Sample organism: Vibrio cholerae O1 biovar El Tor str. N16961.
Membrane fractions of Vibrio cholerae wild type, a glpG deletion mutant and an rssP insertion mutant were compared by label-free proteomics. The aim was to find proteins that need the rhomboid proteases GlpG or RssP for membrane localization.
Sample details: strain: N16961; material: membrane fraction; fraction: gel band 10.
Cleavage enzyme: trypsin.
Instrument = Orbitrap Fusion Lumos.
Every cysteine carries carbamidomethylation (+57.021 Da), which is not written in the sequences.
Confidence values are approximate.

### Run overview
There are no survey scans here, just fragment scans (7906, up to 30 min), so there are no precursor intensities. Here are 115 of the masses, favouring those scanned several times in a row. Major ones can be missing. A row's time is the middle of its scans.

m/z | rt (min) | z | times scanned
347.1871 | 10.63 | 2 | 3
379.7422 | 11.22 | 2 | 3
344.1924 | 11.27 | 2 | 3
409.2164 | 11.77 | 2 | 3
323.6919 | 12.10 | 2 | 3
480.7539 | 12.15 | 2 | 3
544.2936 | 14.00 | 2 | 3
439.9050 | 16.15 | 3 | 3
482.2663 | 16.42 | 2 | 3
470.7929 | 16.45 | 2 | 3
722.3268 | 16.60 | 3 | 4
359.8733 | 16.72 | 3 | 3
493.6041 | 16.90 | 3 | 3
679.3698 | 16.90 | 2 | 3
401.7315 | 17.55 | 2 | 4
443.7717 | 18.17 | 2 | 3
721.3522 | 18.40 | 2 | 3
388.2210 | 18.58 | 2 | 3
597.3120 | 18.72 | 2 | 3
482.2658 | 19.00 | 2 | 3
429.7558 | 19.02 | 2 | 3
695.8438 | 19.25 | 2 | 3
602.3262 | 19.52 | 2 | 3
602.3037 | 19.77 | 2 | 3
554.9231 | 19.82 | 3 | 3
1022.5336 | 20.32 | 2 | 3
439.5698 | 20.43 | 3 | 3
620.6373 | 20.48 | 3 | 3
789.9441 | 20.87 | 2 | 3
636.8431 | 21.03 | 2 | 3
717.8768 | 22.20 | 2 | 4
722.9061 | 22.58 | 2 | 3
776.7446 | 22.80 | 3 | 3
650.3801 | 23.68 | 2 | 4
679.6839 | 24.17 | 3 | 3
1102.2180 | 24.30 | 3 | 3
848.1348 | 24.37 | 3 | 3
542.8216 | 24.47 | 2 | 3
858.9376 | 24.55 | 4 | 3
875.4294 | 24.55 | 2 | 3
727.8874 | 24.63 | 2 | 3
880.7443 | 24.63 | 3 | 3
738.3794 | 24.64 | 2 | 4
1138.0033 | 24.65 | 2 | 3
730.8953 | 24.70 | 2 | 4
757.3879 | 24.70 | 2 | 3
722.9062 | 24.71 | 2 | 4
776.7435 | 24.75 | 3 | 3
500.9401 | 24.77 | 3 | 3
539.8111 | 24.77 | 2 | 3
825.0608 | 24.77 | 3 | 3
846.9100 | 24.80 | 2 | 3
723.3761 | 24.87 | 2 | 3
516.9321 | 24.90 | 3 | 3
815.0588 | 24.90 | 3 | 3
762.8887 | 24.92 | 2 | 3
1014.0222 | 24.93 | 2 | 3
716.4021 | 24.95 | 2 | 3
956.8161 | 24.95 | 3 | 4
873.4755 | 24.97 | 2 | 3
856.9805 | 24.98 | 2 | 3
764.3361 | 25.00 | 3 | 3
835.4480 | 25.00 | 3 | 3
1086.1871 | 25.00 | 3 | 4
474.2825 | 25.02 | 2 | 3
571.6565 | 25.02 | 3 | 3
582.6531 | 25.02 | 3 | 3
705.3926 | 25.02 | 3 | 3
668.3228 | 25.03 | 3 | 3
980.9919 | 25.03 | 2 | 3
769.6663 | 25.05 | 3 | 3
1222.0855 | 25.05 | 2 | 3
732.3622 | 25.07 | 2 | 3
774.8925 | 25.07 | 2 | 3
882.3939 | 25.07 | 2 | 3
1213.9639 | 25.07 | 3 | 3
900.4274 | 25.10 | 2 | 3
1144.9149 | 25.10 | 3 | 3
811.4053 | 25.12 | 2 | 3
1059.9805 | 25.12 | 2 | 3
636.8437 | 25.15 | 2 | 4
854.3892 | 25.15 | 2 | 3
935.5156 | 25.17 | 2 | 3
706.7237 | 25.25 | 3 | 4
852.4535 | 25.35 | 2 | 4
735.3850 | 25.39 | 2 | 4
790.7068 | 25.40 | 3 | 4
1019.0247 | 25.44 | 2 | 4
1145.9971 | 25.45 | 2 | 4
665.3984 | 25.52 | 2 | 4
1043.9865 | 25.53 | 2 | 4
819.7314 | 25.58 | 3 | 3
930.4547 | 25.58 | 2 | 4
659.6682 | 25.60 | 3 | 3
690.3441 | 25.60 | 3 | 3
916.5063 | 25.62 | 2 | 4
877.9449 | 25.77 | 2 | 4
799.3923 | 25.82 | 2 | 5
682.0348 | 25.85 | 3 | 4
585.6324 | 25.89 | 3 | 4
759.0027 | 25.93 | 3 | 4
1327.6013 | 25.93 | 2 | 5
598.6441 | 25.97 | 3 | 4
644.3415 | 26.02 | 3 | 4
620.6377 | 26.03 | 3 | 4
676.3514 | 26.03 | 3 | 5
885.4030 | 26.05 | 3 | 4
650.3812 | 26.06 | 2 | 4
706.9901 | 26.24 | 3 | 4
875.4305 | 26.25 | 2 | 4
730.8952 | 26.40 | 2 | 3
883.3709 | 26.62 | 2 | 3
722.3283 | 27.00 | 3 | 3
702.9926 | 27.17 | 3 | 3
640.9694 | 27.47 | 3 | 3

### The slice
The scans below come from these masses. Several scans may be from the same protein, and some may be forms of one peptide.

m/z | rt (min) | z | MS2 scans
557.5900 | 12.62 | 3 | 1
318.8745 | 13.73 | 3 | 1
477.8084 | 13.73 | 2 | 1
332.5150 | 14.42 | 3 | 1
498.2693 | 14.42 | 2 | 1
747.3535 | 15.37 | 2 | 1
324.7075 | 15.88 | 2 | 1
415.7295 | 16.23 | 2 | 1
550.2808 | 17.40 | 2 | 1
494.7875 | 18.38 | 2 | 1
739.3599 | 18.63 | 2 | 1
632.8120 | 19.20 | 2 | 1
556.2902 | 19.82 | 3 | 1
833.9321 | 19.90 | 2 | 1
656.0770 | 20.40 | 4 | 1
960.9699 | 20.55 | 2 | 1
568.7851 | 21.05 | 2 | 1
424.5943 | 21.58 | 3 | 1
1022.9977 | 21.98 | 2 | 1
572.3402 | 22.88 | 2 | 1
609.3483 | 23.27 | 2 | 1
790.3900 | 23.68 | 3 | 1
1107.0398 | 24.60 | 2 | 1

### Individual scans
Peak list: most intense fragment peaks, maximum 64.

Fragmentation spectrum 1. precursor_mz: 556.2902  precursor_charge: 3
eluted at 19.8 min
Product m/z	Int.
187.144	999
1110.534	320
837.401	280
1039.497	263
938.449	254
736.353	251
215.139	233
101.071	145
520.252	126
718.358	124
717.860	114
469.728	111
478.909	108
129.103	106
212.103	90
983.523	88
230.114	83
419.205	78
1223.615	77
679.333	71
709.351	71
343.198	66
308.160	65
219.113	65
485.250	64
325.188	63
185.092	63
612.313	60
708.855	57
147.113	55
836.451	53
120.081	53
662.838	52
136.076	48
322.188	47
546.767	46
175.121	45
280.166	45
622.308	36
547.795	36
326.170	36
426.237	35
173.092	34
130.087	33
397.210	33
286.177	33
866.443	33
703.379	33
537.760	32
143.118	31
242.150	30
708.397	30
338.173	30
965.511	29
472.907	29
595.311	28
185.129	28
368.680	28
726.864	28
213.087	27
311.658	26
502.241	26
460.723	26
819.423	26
Fragment ions: [(101.07, "immonium Q"), (120.08, "immonium F"), (136.08, "immonium Y"), (173.09, "AT internal"), (175.12, "y1"), (185.13, "IA internal"), (187.14, "a2"), (212.10, "QT-H2O internal"), (215.14, "b2"), (230.11, "QT internal"), (242.15, "LQ internal"), (286.18, "TIA internal"), (311.66, "y4(2+)"), (322.19, "y2"), (325.19, "b3-H2O"), (326.17, "b3-NH3"), (343.20, "b3"), (368.68, "y6(2+)"), (419.21, "y7(2+)"), (426.24, "b4-H2O"), (460.72, "y8-H2O(2+)"), (469.73, "y8(2+)"), (485.25, "y3"), (520.25, "y9(2+)"), (546.77, "y10-H2O(2+)"), (612.31, "y11(2+)"), (622.31, "y4"), (662.84, "y12(2+)"), (679.33, "y5"), (717.86, "y13-H2O(2+)"), (718.36, "y13-NH3(2+)"), (726.86, "y13(2+)"), (736.35, "y6"), (837.40, "y7"), (938.45, "y8"), (1039.50, "y9"), (1110.53, "y10"), (1223.62, "y11")]
Hits:
1. TLQTIATTTGGHYFR, near certain
Probably co-isolated: KFQLADYVK, 2+, precursor 556.31. Ions: y1 147.11, y5 595.31, b6 703.38, y6 708.40, y7 836.45, b7 866.44, b8 965.51, y8 983.52

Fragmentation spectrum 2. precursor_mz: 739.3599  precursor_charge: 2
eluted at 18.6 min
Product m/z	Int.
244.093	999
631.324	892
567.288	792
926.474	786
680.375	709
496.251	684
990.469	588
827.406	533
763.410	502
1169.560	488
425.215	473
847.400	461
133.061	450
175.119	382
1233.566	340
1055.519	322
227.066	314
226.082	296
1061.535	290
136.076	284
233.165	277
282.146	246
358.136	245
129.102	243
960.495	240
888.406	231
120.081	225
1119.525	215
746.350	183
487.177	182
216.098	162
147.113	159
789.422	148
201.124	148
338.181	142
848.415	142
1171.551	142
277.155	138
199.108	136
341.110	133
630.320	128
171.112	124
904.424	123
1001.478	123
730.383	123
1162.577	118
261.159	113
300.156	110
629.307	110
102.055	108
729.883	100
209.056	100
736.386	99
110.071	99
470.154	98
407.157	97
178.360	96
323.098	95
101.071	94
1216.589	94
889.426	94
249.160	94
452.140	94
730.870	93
Fragment ions: [(101.07, "immonium Q"), (129.10, "y1-H2O"), (147.11, "y1"), (630.32, "y11(2+)"), (631.32, "b6"), (746.35, "y6"), (847.40, "b8"), (960.50, "y8"), (1061.54, "y9"), (1162.58, "y10")]
Hits:
1. MSPTTITDPMQQK, very likely

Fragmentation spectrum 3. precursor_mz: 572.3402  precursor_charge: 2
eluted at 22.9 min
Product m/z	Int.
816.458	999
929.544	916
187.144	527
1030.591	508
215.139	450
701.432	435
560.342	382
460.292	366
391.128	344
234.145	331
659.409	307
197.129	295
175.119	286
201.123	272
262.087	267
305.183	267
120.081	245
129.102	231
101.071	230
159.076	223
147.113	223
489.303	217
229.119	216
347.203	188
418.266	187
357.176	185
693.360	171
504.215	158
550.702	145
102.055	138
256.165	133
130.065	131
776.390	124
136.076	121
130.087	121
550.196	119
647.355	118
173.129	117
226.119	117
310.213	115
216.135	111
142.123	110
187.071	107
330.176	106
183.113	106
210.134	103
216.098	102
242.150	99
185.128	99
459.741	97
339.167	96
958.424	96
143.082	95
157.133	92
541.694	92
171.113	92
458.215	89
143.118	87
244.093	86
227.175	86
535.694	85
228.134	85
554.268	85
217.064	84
Fragment ions: [(101.07, "immonium Q"), (175.12, "y1"), (187.14, "a2"), (197.13, "b2-H2O"), (215.14, "b2"), (310.21, "b3-H2O"), (330.18, "y3-NH3"), (347.20, "y3"), (357.18, "LDQ internal"), (460.29, "y4"), (701.43, "y6"), (816.46, "y7"), (929.54, "y8"), (1030.59, "y9")]
Hits:
1. ITLDQILTAR, near certain

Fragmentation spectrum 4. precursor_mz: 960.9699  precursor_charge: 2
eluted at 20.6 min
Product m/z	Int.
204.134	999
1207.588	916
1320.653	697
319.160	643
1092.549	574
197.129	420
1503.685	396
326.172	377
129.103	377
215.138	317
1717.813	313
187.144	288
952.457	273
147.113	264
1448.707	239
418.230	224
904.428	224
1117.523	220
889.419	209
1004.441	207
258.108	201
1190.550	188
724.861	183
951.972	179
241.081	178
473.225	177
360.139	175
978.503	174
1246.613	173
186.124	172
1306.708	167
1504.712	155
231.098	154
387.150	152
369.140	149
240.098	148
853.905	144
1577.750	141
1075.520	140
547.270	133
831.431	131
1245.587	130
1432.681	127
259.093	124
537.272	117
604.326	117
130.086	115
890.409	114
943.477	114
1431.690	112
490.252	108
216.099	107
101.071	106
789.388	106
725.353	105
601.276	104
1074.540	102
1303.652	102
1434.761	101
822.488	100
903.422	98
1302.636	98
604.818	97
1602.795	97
Fragment ions: [(101.07, "immonium Q"), (129.10, "y1-H2O"), (130.09, "y1-NH3"), (147.11, "y1"), (186.12, "y2-H2O"), (187.14, "a2"), (197.13, "b2-H2O"), (204.13, "y2"), (215.14, "b2"), (231.10, "TE internal"), (240.10, "EQ-H2O internal"), (241.08, "EE-H2O internal"), (258.11, "EQ internal"), (259.09, "EE internal"), (319.16, "y3"), (326.17, "b3-H2O"), (360.14, "TEE internal"), (369.14, "EEQ-H2O internal"), (387.15, "EEQ internal"), (418.23, "y4"), (473.23, "b4"), (547.27, "y5"), (601.28, "b5"), (724.86, "y12(2+)"), (789.39, "y13(2+)"), (831.43, "y7"), (853.91, "y14(2+)"), (904.43, "y15(2+)"), (951.97, "prec-H2O(2+)"), (952.46, "prec-NH3(2+)"), (978.50, "y8"), (1074.54, "y9-H2O"), (1075.52, "y9-NH3"), (1092.55, "y9"), (1190.55, "y10-NH3"), (1207.59, "y10"), (1246.61, "b10"), (1302.64, "y11-H2O"), (1303.65, "y11-NH3"), (1320.65, "y11"), (1431.69, "y12-NH3"), (1448.71, "y12"), (1503.69, "b12"), (1577.75, "y13"), (1602.80, "b13"), (1717.81, "b14")]
Hits:
1. LTEEQLDNFRQEVDGK, near certain

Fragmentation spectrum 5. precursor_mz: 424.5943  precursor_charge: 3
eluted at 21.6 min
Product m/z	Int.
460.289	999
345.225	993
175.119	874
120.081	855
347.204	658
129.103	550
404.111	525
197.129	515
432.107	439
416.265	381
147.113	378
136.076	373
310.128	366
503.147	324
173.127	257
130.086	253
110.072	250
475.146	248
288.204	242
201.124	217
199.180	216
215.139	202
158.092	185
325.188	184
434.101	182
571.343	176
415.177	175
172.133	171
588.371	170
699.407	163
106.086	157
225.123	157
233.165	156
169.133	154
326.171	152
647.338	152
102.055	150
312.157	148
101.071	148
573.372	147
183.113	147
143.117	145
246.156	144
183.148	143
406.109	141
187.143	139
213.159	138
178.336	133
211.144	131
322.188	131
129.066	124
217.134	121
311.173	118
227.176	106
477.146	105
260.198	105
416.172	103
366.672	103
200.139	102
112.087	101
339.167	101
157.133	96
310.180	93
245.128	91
Relative to scan 3, the neutral mass is about 128.10 Da heavier. Shared peaks include scan 3's y1, y3 and y4.
Fragment ions: [(101.07, "immonium Q"), (112.09, "immonium R-NH3"), (158.09, "y1-NH3"), (175.12, "y1"), (246.16, "y2"), (347.20, "y3"), (460.29, "y4"), (571.34, "b5"), (573.37, "y5"), (699.41, "b6")]
Hits:
1. KITLDQILTAR, near certain

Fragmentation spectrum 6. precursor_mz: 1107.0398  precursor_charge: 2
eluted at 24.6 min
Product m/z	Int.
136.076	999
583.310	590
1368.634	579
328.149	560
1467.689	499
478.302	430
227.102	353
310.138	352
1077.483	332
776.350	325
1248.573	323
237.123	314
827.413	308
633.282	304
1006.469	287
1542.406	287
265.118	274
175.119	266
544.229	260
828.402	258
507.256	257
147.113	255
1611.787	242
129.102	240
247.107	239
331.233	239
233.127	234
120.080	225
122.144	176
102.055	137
Fragment ions: [(102.06, "immonium E"), (120.08, "immonium F"), (129.10, "y1-H2O"), (136.08, "immonium Y"), (147.11, "y1"), (233.13, "a2"), (310.14, "PET-H2O internal"), (328.15, "PET internal"), (331.23, "y3"), (478.30, "y4"), (583.31, "PETAAL internal"), (633.28, "b6"), (1368.63, "y12"), (1467.69, "y13")]
Hits:
1. YPETAALVADMTDDEIFALK, very likely

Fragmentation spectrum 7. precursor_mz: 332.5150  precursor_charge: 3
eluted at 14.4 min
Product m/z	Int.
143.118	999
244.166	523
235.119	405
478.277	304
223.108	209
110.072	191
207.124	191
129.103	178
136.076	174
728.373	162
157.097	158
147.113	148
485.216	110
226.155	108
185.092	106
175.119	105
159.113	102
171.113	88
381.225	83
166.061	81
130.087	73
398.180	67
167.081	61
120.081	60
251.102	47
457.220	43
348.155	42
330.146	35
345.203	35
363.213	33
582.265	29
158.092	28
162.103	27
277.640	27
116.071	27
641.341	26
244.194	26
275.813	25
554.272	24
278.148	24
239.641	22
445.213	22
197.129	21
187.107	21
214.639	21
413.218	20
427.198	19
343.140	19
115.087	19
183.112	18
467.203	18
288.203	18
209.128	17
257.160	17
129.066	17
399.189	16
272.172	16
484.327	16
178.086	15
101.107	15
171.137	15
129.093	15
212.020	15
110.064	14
Fragment ions: [(101.11, "immonium K"), (110.07, "immonium H"), (129.10, "y1-H2O"), (130.09, "y1-NH3"), (136.08, "immonium Y"), (143.12, "a2"), (147.11, "y1"), (157.10, "PS-CO internal"), (167.08, "PS-H2O internal"), (171.11, "b2"), (185.09, "PS internal"), (207.12, "PH-CO internal"), (223.11, "SY-CO internal"), (226.16, "y2-H2O"), (235.12, "PH internal"), (239.64, "y4(2+)"), (244.17, "y2"), (251.10, "SY internal"), (275.81, "y7(3+)"), (330.15, "PSY-H2O internal"), (348.16, "PSY internal"), (363.21, "y3-H2O"), (381.23, "y3"), (398.18, "YPH internal"), (413.22, "y7(2+)"), (478.28, "y4"), (485.22, "SYPH internal"), (582.27, "PSYPH internal"), (641.34, "y5"), (728.37, "y6")]
Hits:
1. GLPSYPHPK, near certain

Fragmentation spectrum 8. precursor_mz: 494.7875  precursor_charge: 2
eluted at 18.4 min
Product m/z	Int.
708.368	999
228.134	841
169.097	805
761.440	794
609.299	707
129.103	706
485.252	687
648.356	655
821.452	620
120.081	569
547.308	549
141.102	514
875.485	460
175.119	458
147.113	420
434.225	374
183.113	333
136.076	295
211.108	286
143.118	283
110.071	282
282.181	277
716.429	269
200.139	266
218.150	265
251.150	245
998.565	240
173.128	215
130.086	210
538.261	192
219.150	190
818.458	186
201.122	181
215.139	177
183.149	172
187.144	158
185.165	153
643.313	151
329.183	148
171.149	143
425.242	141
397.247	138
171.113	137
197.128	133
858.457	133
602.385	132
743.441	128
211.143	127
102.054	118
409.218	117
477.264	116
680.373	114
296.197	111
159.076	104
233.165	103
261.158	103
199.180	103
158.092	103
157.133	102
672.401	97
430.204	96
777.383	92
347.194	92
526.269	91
Fragment ions: [(102.05, "immonium E"), (129.10, "y1-H2O"), (130.09, "y1-NH3"), (147.11, "y1"), (200.14, "a2"), (201.12, "y2-NH3"), (211.11, "b2-NH3"), (218.15, "y2"), (228.13, "b2"), (329.18, "y3-H2O"), (347.19, "y3"), (425.24, "b4-NH3"), (434.23, "y4"), (547.31, "y5"), (648.36, "y6"), (761.44, "y7"), (858.46, "y8-NH3"), (875.49, "y8")]
Hits:
1. LNLTLSEAK, near certain

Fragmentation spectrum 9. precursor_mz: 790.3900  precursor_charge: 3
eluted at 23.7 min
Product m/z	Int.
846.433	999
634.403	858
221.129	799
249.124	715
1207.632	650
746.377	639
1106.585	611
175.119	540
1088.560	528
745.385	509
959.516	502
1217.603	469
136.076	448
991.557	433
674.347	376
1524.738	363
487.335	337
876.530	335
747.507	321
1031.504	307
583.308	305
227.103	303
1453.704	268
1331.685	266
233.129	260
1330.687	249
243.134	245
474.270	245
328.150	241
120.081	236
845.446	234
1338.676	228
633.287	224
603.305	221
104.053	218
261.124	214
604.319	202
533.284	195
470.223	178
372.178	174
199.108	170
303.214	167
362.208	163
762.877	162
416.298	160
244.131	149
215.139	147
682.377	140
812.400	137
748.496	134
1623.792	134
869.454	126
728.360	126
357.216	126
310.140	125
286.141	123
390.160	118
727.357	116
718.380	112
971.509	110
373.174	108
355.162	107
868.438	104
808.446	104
Against scan 6, this peptide measures about 156.08 Da heavier. Recurring here: that scan's b6. Moved by the same mass: that scan's y12 to 1524.74 (y13 here), y13 to 1623.79 (y14 here).
Fragment ions: [(104.05, "immonium M"), (120.08, "immonium F"), (136.08, "immonium Y"), (175.12, "y1"), (199.11, "PE-CO internal"), (215.14, "EI-CO internal"), (227.10, "PE internal"), (233.13, "a2"), (243.13, "EI internal"), (244.13, "TAA internal"), (261.12, "b2"), (286.14, "VAD internal"), (303.21, "y2"), (310.14, "PET-H2O internal"), (328.15, "PET internal"), (357.22, "TAAL internal"), (373.17, "ETAA internal"), (416.30, "y3"), (470.22, "PETAA internal"), (487.34, "y4"), (583.31, "PETAAL internal"), (604.32, "y10(2+)"), (633.29, "b6"), (634.40, "y5"), (718.38, "a7"), (727.36, "y12(2+)"), (728.36, "b7-H2O"), (746.38, "b7"), (762.88, "y13(2+)"), (812.40, "y14(2+)"), (845.45, "b8"), (876.53, "y7"), (991.56, "y8"), (1031.50, "b10"), (1106.59, "y9"), (1207.63, "y10"), (1338.68, "y11"), (1453.70, "y12"), (1524.74, "y13"), (1623.79, "y14")]
Hits:
1. YPETAALVADMTDDEIFALKR, very likely

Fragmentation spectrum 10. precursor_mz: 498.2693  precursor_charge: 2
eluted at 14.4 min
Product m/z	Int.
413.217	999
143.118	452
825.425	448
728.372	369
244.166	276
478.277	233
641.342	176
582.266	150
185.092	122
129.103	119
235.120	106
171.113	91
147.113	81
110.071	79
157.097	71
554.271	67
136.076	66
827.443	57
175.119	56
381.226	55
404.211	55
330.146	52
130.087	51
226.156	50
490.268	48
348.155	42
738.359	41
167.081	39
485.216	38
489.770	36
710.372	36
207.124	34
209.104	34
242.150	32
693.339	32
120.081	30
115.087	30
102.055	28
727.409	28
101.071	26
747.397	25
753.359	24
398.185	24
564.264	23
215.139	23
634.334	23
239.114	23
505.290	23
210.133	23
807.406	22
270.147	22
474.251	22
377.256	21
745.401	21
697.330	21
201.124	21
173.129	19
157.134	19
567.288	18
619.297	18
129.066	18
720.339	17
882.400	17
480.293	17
The same neutral mass as scan 7, at another charge and at about the same time. Recurring here: scan 7's b2, y1, y2, y3, y4, y5, y6 and y7(2+).
Fragment ions: [(110.07, "immonium H"), (129.10, "y1-H2O"), (130.09, "y1-NH3"), (136.08, "immonium Y"), (143.12, "a2"), (147.11, "y1"), (157.10, "PS-CO internal"), (167.08, "PS-H2O internal"), (171.11, "b2"), (185.09, "PS internal"), (207.12, "PH-CO internal"), (226.16, "y2-H2O"), (235.12, "PH internal"), (244.17, "y2"), (330.15, "PSY-H2O internal"), (348.16, "PSY internal"), (381.23, "y3"), (398.19, "YPH internal"), (404.21, "y7-H2O(2+)"), (413.22, "y7(2+)"), (478.28, "y4"), (485.22, "SYPH internal"), (582.27, "PSYPH internal"), (641.34, "y5"), (728.37, "y6"), (825.43, "y7")]
Hits:
1. GLPSYPHPK, near certain

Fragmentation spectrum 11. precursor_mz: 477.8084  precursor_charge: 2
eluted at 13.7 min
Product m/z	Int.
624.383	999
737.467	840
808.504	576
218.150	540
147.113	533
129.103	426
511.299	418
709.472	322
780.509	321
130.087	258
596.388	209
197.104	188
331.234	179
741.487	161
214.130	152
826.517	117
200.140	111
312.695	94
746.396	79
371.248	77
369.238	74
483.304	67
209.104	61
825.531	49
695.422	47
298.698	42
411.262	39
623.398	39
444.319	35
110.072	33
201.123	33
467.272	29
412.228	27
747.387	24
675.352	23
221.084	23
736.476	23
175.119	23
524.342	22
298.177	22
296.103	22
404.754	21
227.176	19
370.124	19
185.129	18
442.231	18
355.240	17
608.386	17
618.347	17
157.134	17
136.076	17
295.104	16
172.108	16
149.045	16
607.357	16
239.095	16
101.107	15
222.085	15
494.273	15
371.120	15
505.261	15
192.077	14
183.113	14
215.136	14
Fragment ions: [(101.11, "immonium K"), (129.10, "y1-H2O"), (130.09, "y1-NH3"), (147.11, "y1"), (157.13, "LA-CO internal"), (185.13, "LA internal"), (197.10, "b2-NH3"), (200.14, "y2-H2O"), (201.12, "y2-NH3"), (214.13, "b2"), (215.14, "b2 M+1"), (218.15, "y2"), (227.18, "IL internal"), (298.18, "PTV internal"), (312.70, "b6(2+)"), (331.23, "y3"), (369.24, "b7(2+)"), (371.25, "y7(2+)"), (404.75, "b8(2+)"), (411.26, "PTVI internal"), (412.23, "b4"), (444.32, "y4"), (483.30, "a5"), (494.27, "b5-NH3"), (511.30, "b5"), (524.34, "PTVIL internal"), (596.39, "a6"), (607.36, "b6-NH3"), (624.38, "b6"), (709.47, "a7"), (737.47, "b7"), (741.49, "y7"), (780.51, "a8"), (808.50, "b8")]
Hits:
1. GRPTVILAK, near certain

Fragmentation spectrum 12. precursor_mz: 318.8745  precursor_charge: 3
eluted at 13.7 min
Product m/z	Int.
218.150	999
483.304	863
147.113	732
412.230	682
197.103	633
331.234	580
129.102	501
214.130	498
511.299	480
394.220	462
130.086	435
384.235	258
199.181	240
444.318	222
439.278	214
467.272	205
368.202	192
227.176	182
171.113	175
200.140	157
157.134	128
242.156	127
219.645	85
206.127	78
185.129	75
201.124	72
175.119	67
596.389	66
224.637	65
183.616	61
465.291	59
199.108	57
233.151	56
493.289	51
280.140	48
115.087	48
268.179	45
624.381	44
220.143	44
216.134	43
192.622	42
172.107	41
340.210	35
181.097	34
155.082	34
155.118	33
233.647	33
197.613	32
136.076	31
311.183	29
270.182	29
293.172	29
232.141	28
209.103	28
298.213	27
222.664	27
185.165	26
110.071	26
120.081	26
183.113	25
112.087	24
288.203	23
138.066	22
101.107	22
The same neutral mass as scan 11, at another charge and at about the same time. Shared peaks include that scan's b2, b4, b5, b6, y1, y2, y3 and y4.
Fragment ions: [(101.11, "immonium K"), (112.09, "immonium R-NH3"), (129.10, "y1-H2O"), (130.09, "y1-NH3"), (147.11, "y1"), (157.13, "LA-CO internal"), (171.11, "PT-CO internal"), (181.10, "PT-H2O internal"), (185.13, "LA internal"), (197.10, "b2-NH3"), (197.61, "b4-H2O(2+)"), (199.11, "PT internal"), (199.18, "IL-CO internal"), (200.14, "y2-H2O"), (201.12, "y2-NH3"), (214.13, "b2"), (218.15, "y2"), (222.66, "y4(2+)"), (227.18, "IL internal"), (293.17, "b3-H2O"), (298.21, "ILA internal"), (311.18, "b3"), (331.23, "y3"), (384.24, "a4"), (394.22, "b4-H2O"), (412.23, "b4"), (444.32, "y4"), (483.30, "a5"), (493.29, "b5-H2O"), (511.30, "b5"), (596.39, "a6"), (624.38, "b6")]
Hits:
1. GRPTVILAK, near certain

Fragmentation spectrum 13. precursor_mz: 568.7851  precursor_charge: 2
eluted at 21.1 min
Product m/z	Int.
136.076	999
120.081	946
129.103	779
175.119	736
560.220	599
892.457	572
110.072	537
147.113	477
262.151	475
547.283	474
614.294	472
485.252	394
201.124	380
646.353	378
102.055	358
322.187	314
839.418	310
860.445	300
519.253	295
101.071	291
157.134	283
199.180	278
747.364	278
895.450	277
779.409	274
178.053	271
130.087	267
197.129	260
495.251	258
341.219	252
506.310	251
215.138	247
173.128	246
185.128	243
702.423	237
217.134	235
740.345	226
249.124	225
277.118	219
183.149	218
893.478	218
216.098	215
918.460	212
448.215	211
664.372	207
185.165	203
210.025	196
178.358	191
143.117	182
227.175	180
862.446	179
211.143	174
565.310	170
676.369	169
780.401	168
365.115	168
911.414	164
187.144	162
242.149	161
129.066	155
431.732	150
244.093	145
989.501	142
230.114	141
Fragment ions: [(102.06, "immonium E"), (120.08, "immonium F"), (129.10, "y1-H2O"), (130.09, "y1-NH3"), (147.11, "y1"), (217.13, "a2"), (495.25, "y9(2+)"), (676.37, "y6"), (892.46, "y8"), (989.50, "y9")]
Hits:
1. FPSEMVDAIK, very likely

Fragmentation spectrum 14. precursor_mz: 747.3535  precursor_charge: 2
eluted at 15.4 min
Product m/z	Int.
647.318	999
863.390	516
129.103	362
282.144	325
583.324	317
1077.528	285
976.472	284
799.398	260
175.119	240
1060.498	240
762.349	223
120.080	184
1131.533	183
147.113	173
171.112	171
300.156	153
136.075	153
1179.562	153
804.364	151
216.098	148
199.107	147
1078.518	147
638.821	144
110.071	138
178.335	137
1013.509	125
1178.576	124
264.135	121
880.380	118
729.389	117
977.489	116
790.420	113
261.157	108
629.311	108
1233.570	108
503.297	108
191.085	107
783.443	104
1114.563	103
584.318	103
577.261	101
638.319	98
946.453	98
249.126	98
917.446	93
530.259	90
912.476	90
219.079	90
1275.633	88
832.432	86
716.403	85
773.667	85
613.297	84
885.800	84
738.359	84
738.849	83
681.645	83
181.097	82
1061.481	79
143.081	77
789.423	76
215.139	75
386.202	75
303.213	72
Compared with scan 2, the neutral mass is about 15.99 Da heavier. Recurring here: that scan's y1. Moved by the same mass, divided by the ion's charge: scan 2's y6 to 762.35, y8 to 976.47, y9 to 1077.53, y10 to 1178.58, y11(2+) to 638.32.
Fragment ions: [(129.10, "y1-H2O"), (147.11, "y1"), (191.09, "a2"), (219.08, "b2"), (282.14, "PTT-H2O internal"), (300.16, "PTT internal"), (386.20, "y3-NH3"), (530.26, "y9-H2O(2+)"), (583.32, "y5-CH4SO"), (613.30, "b6-H2O"), (629.31, "y11-H2O(2+)"), (638.32, "y11(2+)"), (638.82, "y11(2+) M+1"), (647.32, "y5"), (738.36, "prec-H2O(2+)"), (738.85, "prec-NH3(2+)"), (762.35, "y6"), (799.40, "y7-CH4SO"), (863.39, "y7"), (912.48, "y8-CH4SO"), (976.47, "y8"), (1060.50, "y9-NH3"), (1077.53, "y9"), (1178.58, "y10"), (1275.63, "y11")]
Hits:
1. MSPTTITDPM[Oxidation]QQK, near certain

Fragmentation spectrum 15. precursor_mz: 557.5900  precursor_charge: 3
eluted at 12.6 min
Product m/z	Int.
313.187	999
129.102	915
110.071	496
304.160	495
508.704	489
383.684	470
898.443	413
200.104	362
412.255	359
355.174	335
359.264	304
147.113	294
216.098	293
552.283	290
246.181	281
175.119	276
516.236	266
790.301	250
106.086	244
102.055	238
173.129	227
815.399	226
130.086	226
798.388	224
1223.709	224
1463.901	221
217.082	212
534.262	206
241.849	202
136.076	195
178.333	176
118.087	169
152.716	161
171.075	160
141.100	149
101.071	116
Fragment ions: no ion series assigned
Hits: unassigned

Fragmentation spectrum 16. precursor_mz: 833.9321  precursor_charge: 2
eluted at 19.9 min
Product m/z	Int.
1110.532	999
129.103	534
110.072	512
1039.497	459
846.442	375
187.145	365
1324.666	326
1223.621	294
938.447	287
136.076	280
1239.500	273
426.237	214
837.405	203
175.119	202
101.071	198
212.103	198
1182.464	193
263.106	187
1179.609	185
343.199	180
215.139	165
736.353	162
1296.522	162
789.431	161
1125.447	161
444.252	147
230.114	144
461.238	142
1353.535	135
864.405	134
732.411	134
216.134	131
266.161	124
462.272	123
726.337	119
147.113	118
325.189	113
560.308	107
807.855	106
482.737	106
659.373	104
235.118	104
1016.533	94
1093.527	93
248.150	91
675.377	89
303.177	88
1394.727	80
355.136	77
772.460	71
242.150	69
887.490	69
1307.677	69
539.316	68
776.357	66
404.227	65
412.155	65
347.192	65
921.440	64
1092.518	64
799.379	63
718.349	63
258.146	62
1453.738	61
Same neutral mass as scan 1, in a different charge state and at about the same time. The peaks in common include scan 1's b3, y1, y6, y7, y8, y9, y10 and y11.
Fragment ions: [(101.07, "immonium Q"), (110.07, "immonium H"), (136.08, "immonium Y"), (175.12, "y1"), (187.15, "a2"), (212.10, "QT-H2O internal"), (215.14, "b2"), (230.11, "QT internal"), (242.15, "LQ internal"), (325.19, "b3-H2O"), (343.20, "b3"), (426.24, "b4-H2O"), (444.25, "b4"), (539.32, "b5-H2O"), (718.35, "y13-NH3(2+)"), (736.35, "y6"), (837.41, "y7"), (938.45, "y8"), (1039.50, "y9"), (1092.52, "y10-H2O"), (1110.53, "y10"), (1223.62, "y11"), (1324.67, "y12")]
Hits:
1. TLQTIATTTGGHYFR, near certain
Probably co-isolated: HKAEYTPHVDTGDYIIVVNAEK, 3+, precursor 833.75. Ions: y1 147.11, b2 266.16, y3 347.19, y4 461.24, y5 560.31, y6 659.37, y7 772.46

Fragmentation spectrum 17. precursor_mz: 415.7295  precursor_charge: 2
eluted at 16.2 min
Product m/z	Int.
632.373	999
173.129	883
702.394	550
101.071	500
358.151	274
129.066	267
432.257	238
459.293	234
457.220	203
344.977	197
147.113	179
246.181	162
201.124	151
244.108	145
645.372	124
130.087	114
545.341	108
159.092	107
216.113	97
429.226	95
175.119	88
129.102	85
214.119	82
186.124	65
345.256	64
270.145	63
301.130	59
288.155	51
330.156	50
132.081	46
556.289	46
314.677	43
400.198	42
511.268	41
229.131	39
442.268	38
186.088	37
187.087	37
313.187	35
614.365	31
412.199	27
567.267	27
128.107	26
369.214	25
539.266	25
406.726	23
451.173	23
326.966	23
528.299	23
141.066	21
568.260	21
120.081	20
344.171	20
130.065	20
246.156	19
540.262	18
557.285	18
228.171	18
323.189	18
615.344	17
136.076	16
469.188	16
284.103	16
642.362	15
Fragment ions: [(101.07, "a2"), (129.07, "b2"), (129.10, "y1-H2O"), (130.09, "y1-NH3"), (147.11, "y1"), (159.09, "immonium W"), (186.09, "b3"), (228.17, "y2-H2O"), (246.18, "y2"), (313.19, "NVV internal"), (314.68, "y5-NH3(2+)"), (323.19, "y5(2+)"), (358.15, "GWN internal"), (400.20, "WNV internal"), (406.73, "prec-H2O(2+)"), (442.27, "y4-NH3"), (457.22, "GWNV internal"), (459.29, "y4"), (469.19, "b5-NH3"), (567.27, "b6-H2O"), (645.37, "y5"), (702.39, "y6")]
Hits:
1. GAGWNVVK, near certain

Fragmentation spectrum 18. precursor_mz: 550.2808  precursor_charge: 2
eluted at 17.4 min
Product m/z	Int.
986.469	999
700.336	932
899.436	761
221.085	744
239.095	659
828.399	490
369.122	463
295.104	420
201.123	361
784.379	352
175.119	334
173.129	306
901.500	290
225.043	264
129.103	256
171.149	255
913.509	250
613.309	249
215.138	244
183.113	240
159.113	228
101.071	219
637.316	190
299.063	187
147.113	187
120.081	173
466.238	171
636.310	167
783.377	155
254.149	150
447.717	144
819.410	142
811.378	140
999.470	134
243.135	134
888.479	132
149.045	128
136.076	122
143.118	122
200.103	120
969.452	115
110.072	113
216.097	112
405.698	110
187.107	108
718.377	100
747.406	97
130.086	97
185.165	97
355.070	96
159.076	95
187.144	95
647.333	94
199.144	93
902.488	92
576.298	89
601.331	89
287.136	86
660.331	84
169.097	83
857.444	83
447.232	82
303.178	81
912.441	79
Fragment ions: [(101.07, "immonium Q"), (120.08, "immonium F"), (136.08, "immonium Y"), (159.08, "SA internal"), (173.13, "a2"), (175.12, "y1"), (183.11, "b2-H2O"), (200.10, "AQ internal"), (201.12, "b2"), (216.10, "QS internal"), (254.15, "b3-H2O"), (287.14, "SAQ internal"), (303.18, "y2"), (405.70, "y6-H2O(2+)"), (466.24, "y3"), (613.31, "y4"), (700.34, "y5"), (811.38, "y6-NH3"), (828.40, "y6"), (899.44, "y7"), (986.47, "y8")]
Hits:
1. ISAQSFYQR, near certain

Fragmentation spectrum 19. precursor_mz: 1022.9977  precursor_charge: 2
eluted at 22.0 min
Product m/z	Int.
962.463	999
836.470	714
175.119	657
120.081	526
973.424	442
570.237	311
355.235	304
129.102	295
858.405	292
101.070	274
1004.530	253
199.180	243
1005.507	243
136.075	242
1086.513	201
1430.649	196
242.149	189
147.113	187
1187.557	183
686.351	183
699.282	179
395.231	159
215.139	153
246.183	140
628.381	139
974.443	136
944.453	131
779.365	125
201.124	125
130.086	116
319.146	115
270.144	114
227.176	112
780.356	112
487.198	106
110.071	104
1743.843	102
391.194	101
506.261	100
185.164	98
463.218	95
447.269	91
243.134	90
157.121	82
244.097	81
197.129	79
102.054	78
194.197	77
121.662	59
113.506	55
Fragment ions: [(101.07, "immonium Q"), (102.05, "immonium E"), (120.08, "immonium F"), (129.10, "y1-H2O"), (130.09, "y1-NH3"), (136.08, "immonium Y"), (147.11, "y1"), (199.18, "a2"), (227.18, "b2"), (355.24, "b3"), (395.23, "y3"), (506.26, "y4-NH3"), (686.35, "y5"), (858.41, "y7"), (973.42, "y8"), (1086.51, "y9"), (1187.56, "y10"), (1430.65, "y12")]
Hits:
1. LLQLM[Oxidation]NETIDGDYQTFK, near certain

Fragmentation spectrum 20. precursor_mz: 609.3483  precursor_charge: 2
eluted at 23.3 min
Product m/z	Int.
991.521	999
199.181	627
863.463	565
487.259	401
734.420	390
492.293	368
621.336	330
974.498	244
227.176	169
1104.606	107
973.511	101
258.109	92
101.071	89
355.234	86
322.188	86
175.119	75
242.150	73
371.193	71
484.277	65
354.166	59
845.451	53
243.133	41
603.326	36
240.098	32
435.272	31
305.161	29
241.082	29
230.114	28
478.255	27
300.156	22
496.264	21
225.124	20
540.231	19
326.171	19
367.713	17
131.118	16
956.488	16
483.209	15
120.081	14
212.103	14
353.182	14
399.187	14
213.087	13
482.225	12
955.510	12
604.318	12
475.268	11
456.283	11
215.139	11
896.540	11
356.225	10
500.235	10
Fragment ions: [(101.07, "immonium Q"), (120.08, "immonium F"), (175.12, "y1"), (199.18, "a2"), (215.14, "EL-CO internal"), (225.12, "EL-H2O internal"), (227.18, "b2"), (230.11, "QE-CO internal"), (240.10, "QE-H2O internal"), (242.15, "IQ internal"), (243.13, "EL internal"), (258.11, "QE internal"), (300.16, "LEG internal"), (305.16, "y2-NH3"), (322.19, "y2"), (353.18, "IQE-H2O internal"), (355.23, "b3"), (367.71, "y6(2+)"), (371.19, "IQE internal"), (435.27, "y3"), (456.28, "a4"), (475.27, "y4-NH3"), (484.28, "b4"), (487.26, "y8-H2O(2+)"), (492.29, "y4"), (496.26, "y8(2+)"), (500.24, "QELE internal"), (603.33, "y5-H2O"), (621.34, "y5"), (734.42, "y6"), (845.45, "y7-H2O"), (863.46, "y7"), (973.51, "y8-H2O"), (974.50, "y8-NH3"), (991.52, "y8"), (1104.61, "y9")]
Hits:
1. IIQELEGLFR, near certain

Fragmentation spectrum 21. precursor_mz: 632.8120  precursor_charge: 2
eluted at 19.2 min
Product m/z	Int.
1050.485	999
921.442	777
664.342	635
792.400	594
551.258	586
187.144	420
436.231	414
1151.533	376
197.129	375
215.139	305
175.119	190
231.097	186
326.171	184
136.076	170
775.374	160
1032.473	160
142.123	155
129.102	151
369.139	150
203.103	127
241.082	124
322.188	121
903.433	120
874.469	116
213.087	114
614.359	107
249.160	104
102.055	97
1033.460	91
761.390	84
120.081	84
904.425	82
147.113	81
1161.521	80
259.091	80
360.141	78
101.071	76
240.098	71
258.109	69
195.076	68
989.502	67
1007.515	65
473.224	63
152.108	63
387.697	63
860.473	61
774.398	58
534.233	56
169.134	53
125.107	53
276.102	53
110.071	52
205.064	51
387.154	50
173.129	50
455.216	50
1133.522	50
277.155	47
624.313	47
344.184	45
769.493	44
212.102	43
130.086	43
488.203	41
Against scan 4, the neutral mass is about 656.32 Da lighter. Shared peaks include that scan's b2 and b4. Moved by the same mass: that scan's y7 to 175.12 (y1 here), y8 to 322.19 (y2 here), y9 to 436.23 (y3 here), y11 to 664.34 (y5 here), y12 to 792.40 (y6 here).
Fragment ions: [(101.07, "immonium Q"), (102.06, "immonium E"), (120.08, "immonium F"), (175.12, "y1"), (187.14, "a2"), (197.13, "b2-H2O"), (203.10, "TE-CO internal"), (213.09, "TE-H2O internal"), (215.14, "b2"), (231.10, "TE internal"), (240.10, "EQ-H2O internal"), (241.08, "EE-H2O internal"), (258.11, "EQ internal"), (259.09, "EE internal"), (322.19, "y2"), (326.17, "b3-H2O"), (344.18, "b3"), (360.14, "TEE internal"), (369.14, "EEQ-H2O internal"), (387.15, "EEQ internal"), (387.70, "y6-H2O(2+)"), (436.23, "y3"), (455.22, "b4-H2O"), (473.22, "b4"), (488.20, "TEEQ internal"), (534.23, "y4-NH3"), (551.26, "y4"), (664.34, "y5"), (775.37, "y6-NH3"), (792.40, "y6"), (903.43, "y7-H2O"), (904.43, "y7-NH3"), (921.44, "y7"), (1032.47, "y8-H2O"), (1033.46, "y8-NH3"), (1050.49, "y8"), (1133.52, "y9-H2O"), (1151.53, "y9")]
Hits:
1. LTEEQLDNFR, near certain

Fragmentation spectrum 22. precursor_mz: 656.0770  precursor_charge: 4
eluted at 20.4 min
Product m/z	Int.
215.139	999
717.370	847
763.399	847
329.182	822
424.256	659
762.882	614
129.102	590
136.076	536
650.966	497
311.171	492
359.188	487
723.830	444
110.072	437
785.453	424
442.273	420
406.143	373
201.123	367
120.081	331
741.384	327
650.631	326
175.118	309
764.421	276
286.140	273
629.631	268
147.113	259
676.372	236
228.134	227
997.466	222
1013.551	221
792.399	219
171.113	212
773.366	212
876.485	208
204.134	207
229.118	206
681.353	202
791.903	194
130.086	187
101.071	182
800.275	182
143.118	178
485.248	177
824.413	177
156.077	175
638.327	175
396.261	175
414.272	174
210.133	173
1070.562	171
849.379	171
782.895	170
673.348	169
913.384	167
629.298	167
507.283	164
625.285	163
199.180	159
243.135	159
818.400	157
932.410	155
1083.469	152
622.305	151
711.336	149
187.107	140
Fragment ions: [(101.07, "immonium Q"), (110.07, "immonium H"), (136.08, "immonium Y"), (175.12, "y1"), (286.14, "GDL internal"), (507.28, "y9(2+)"), (676.37, "y6"), (681.35, "y12(2+)"), (762.88, "y13(2+)"), (763.40, "y7"), (876.49, "y8"), (997.47, "b10"), (1013.55, "y9"), (1070.56, "y10")]
Hits:
1. APNEKDGGDLVYYQGHISPGIYAR picked at isotope +1, very likely

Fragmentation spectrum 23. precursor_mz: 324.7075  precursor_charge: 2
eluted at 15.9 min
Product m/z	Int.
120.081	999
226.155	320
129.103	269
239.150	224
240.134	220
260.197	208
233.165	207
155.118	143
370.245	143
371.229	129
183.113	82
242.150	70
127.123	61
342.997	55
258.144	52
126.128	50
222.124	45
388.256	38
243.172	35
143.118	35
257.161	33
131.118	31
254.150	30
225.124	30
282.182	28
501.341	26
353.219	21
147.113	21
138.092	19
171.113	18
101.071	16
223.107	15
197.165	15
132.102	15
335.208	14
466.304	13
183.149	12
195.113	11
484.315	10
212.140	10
Fragment ions: no ion series assigned
Hits: unknown

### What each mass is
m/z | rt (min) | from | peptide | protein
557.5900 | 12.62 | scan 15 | unassigned | -
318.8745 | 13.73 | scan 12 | GRPTVILAK | Pyruvate dehydrogenase E1 component (Q9KPF4)
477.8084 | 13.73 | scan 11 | GRPTVILAK | Pyruvate dehydrogenase E1 component (Q9KPF4)
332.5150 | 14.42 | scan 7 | GLPSYPHPK | Pyruvate dehydrogenase E1 component (Q9KPF4)
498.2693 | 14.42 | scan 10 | GLPSYPHPK | Pyruvate dehydrogenase E1 component (Q9KPF4)
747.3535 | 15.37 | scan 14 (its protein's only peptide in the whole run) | MSPTTITDPM[Oxidation]QQK | yidC (rests on one peptide)
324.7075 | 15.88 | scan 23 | unassigned | -
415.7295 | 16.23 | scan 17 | GAGWNVVK | Pyruvate dehydrogenase E1 component (Q9KPF4)
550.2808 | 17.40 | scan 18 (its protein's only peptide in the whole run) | ISAQSFYQR | epsH (rests on one peptide)
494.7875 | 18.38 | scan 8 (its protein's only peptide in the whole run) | LNLTLSEAK | diguanylate cyclase (Q9KTK2) (rests on one peptide)
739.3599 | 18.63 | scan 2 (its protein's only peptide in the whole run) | MSPTTITDPMQQK | yidC (rests on one peptide)
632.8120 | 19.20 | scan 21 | LTEEQLDNFR | Pyruvate dehydrogenase E1 component (Q9KPF4)
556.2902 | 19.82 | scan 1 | TLQTIATTTGGHYFR | VWFA domain-containing protein (Q9KMZ4)
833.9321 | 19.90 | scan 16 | TLQTIATTTGGHYFR | VWFA domain-containing protein (Q9KMZ4)
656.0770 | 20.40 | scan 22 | APNEKDGGDLVYYQGHISPGIYAR picked at isotope +1 | Pyruvate dehydrogenase E1 component (Q9KPF4)
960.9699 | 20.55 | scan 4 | LTEEQLDNFRQEVDGK | Pyruvate dehydrogenase E1 component (Q9KPF4)
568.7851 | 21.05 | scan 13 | FPSEMVDAIK | HDOD domain-containing protein (Q9KND1)
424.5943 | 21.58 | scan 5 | KITLDQILTAR | HDOD domain-containing protein (Q9KND1)
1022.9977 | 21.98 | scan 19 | LLQLM[Oxidation]NETIDGDYQTFK | Pyruvate dehydrogenase E1 component (Q9KPF4)
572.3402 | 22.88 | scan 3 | ITLDQILTAR | HDOD domain-containing protein (Q9KND1)
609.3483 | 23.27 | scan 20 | IIQELEGLFR | Pyruvate dehydrogenase E1 component (Q9KPF4)
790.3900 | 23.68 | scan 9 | YPETAALVADMTDDEIFALKR | Pyruvate dehydrogenase E1 component (Q9KPF4)
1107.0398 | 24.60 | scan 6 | YPETAALVADMTDDEIFALK | Pyruvate dehydrogenase E1 component (Q9KPF4)

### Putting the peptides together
- Scans 3, 5 and 13: 3 peptides of HDOD domain-containing protein (VC_A0034, Q9KND1). These scans cover residues 54-64 and 204-213 of its 290 residues.
- Scans 4, 6, 7, 9, 10, 11, 12, 17, 19, 20, 21 and 22: 10 peptides of Pyruvate dehydrogenase E1 component (VC_2414, Q9KPF4). These scans cover residues 126-149, 156-180, 273-290, 309-325, 340-360 and 380-388 of its 886 residues.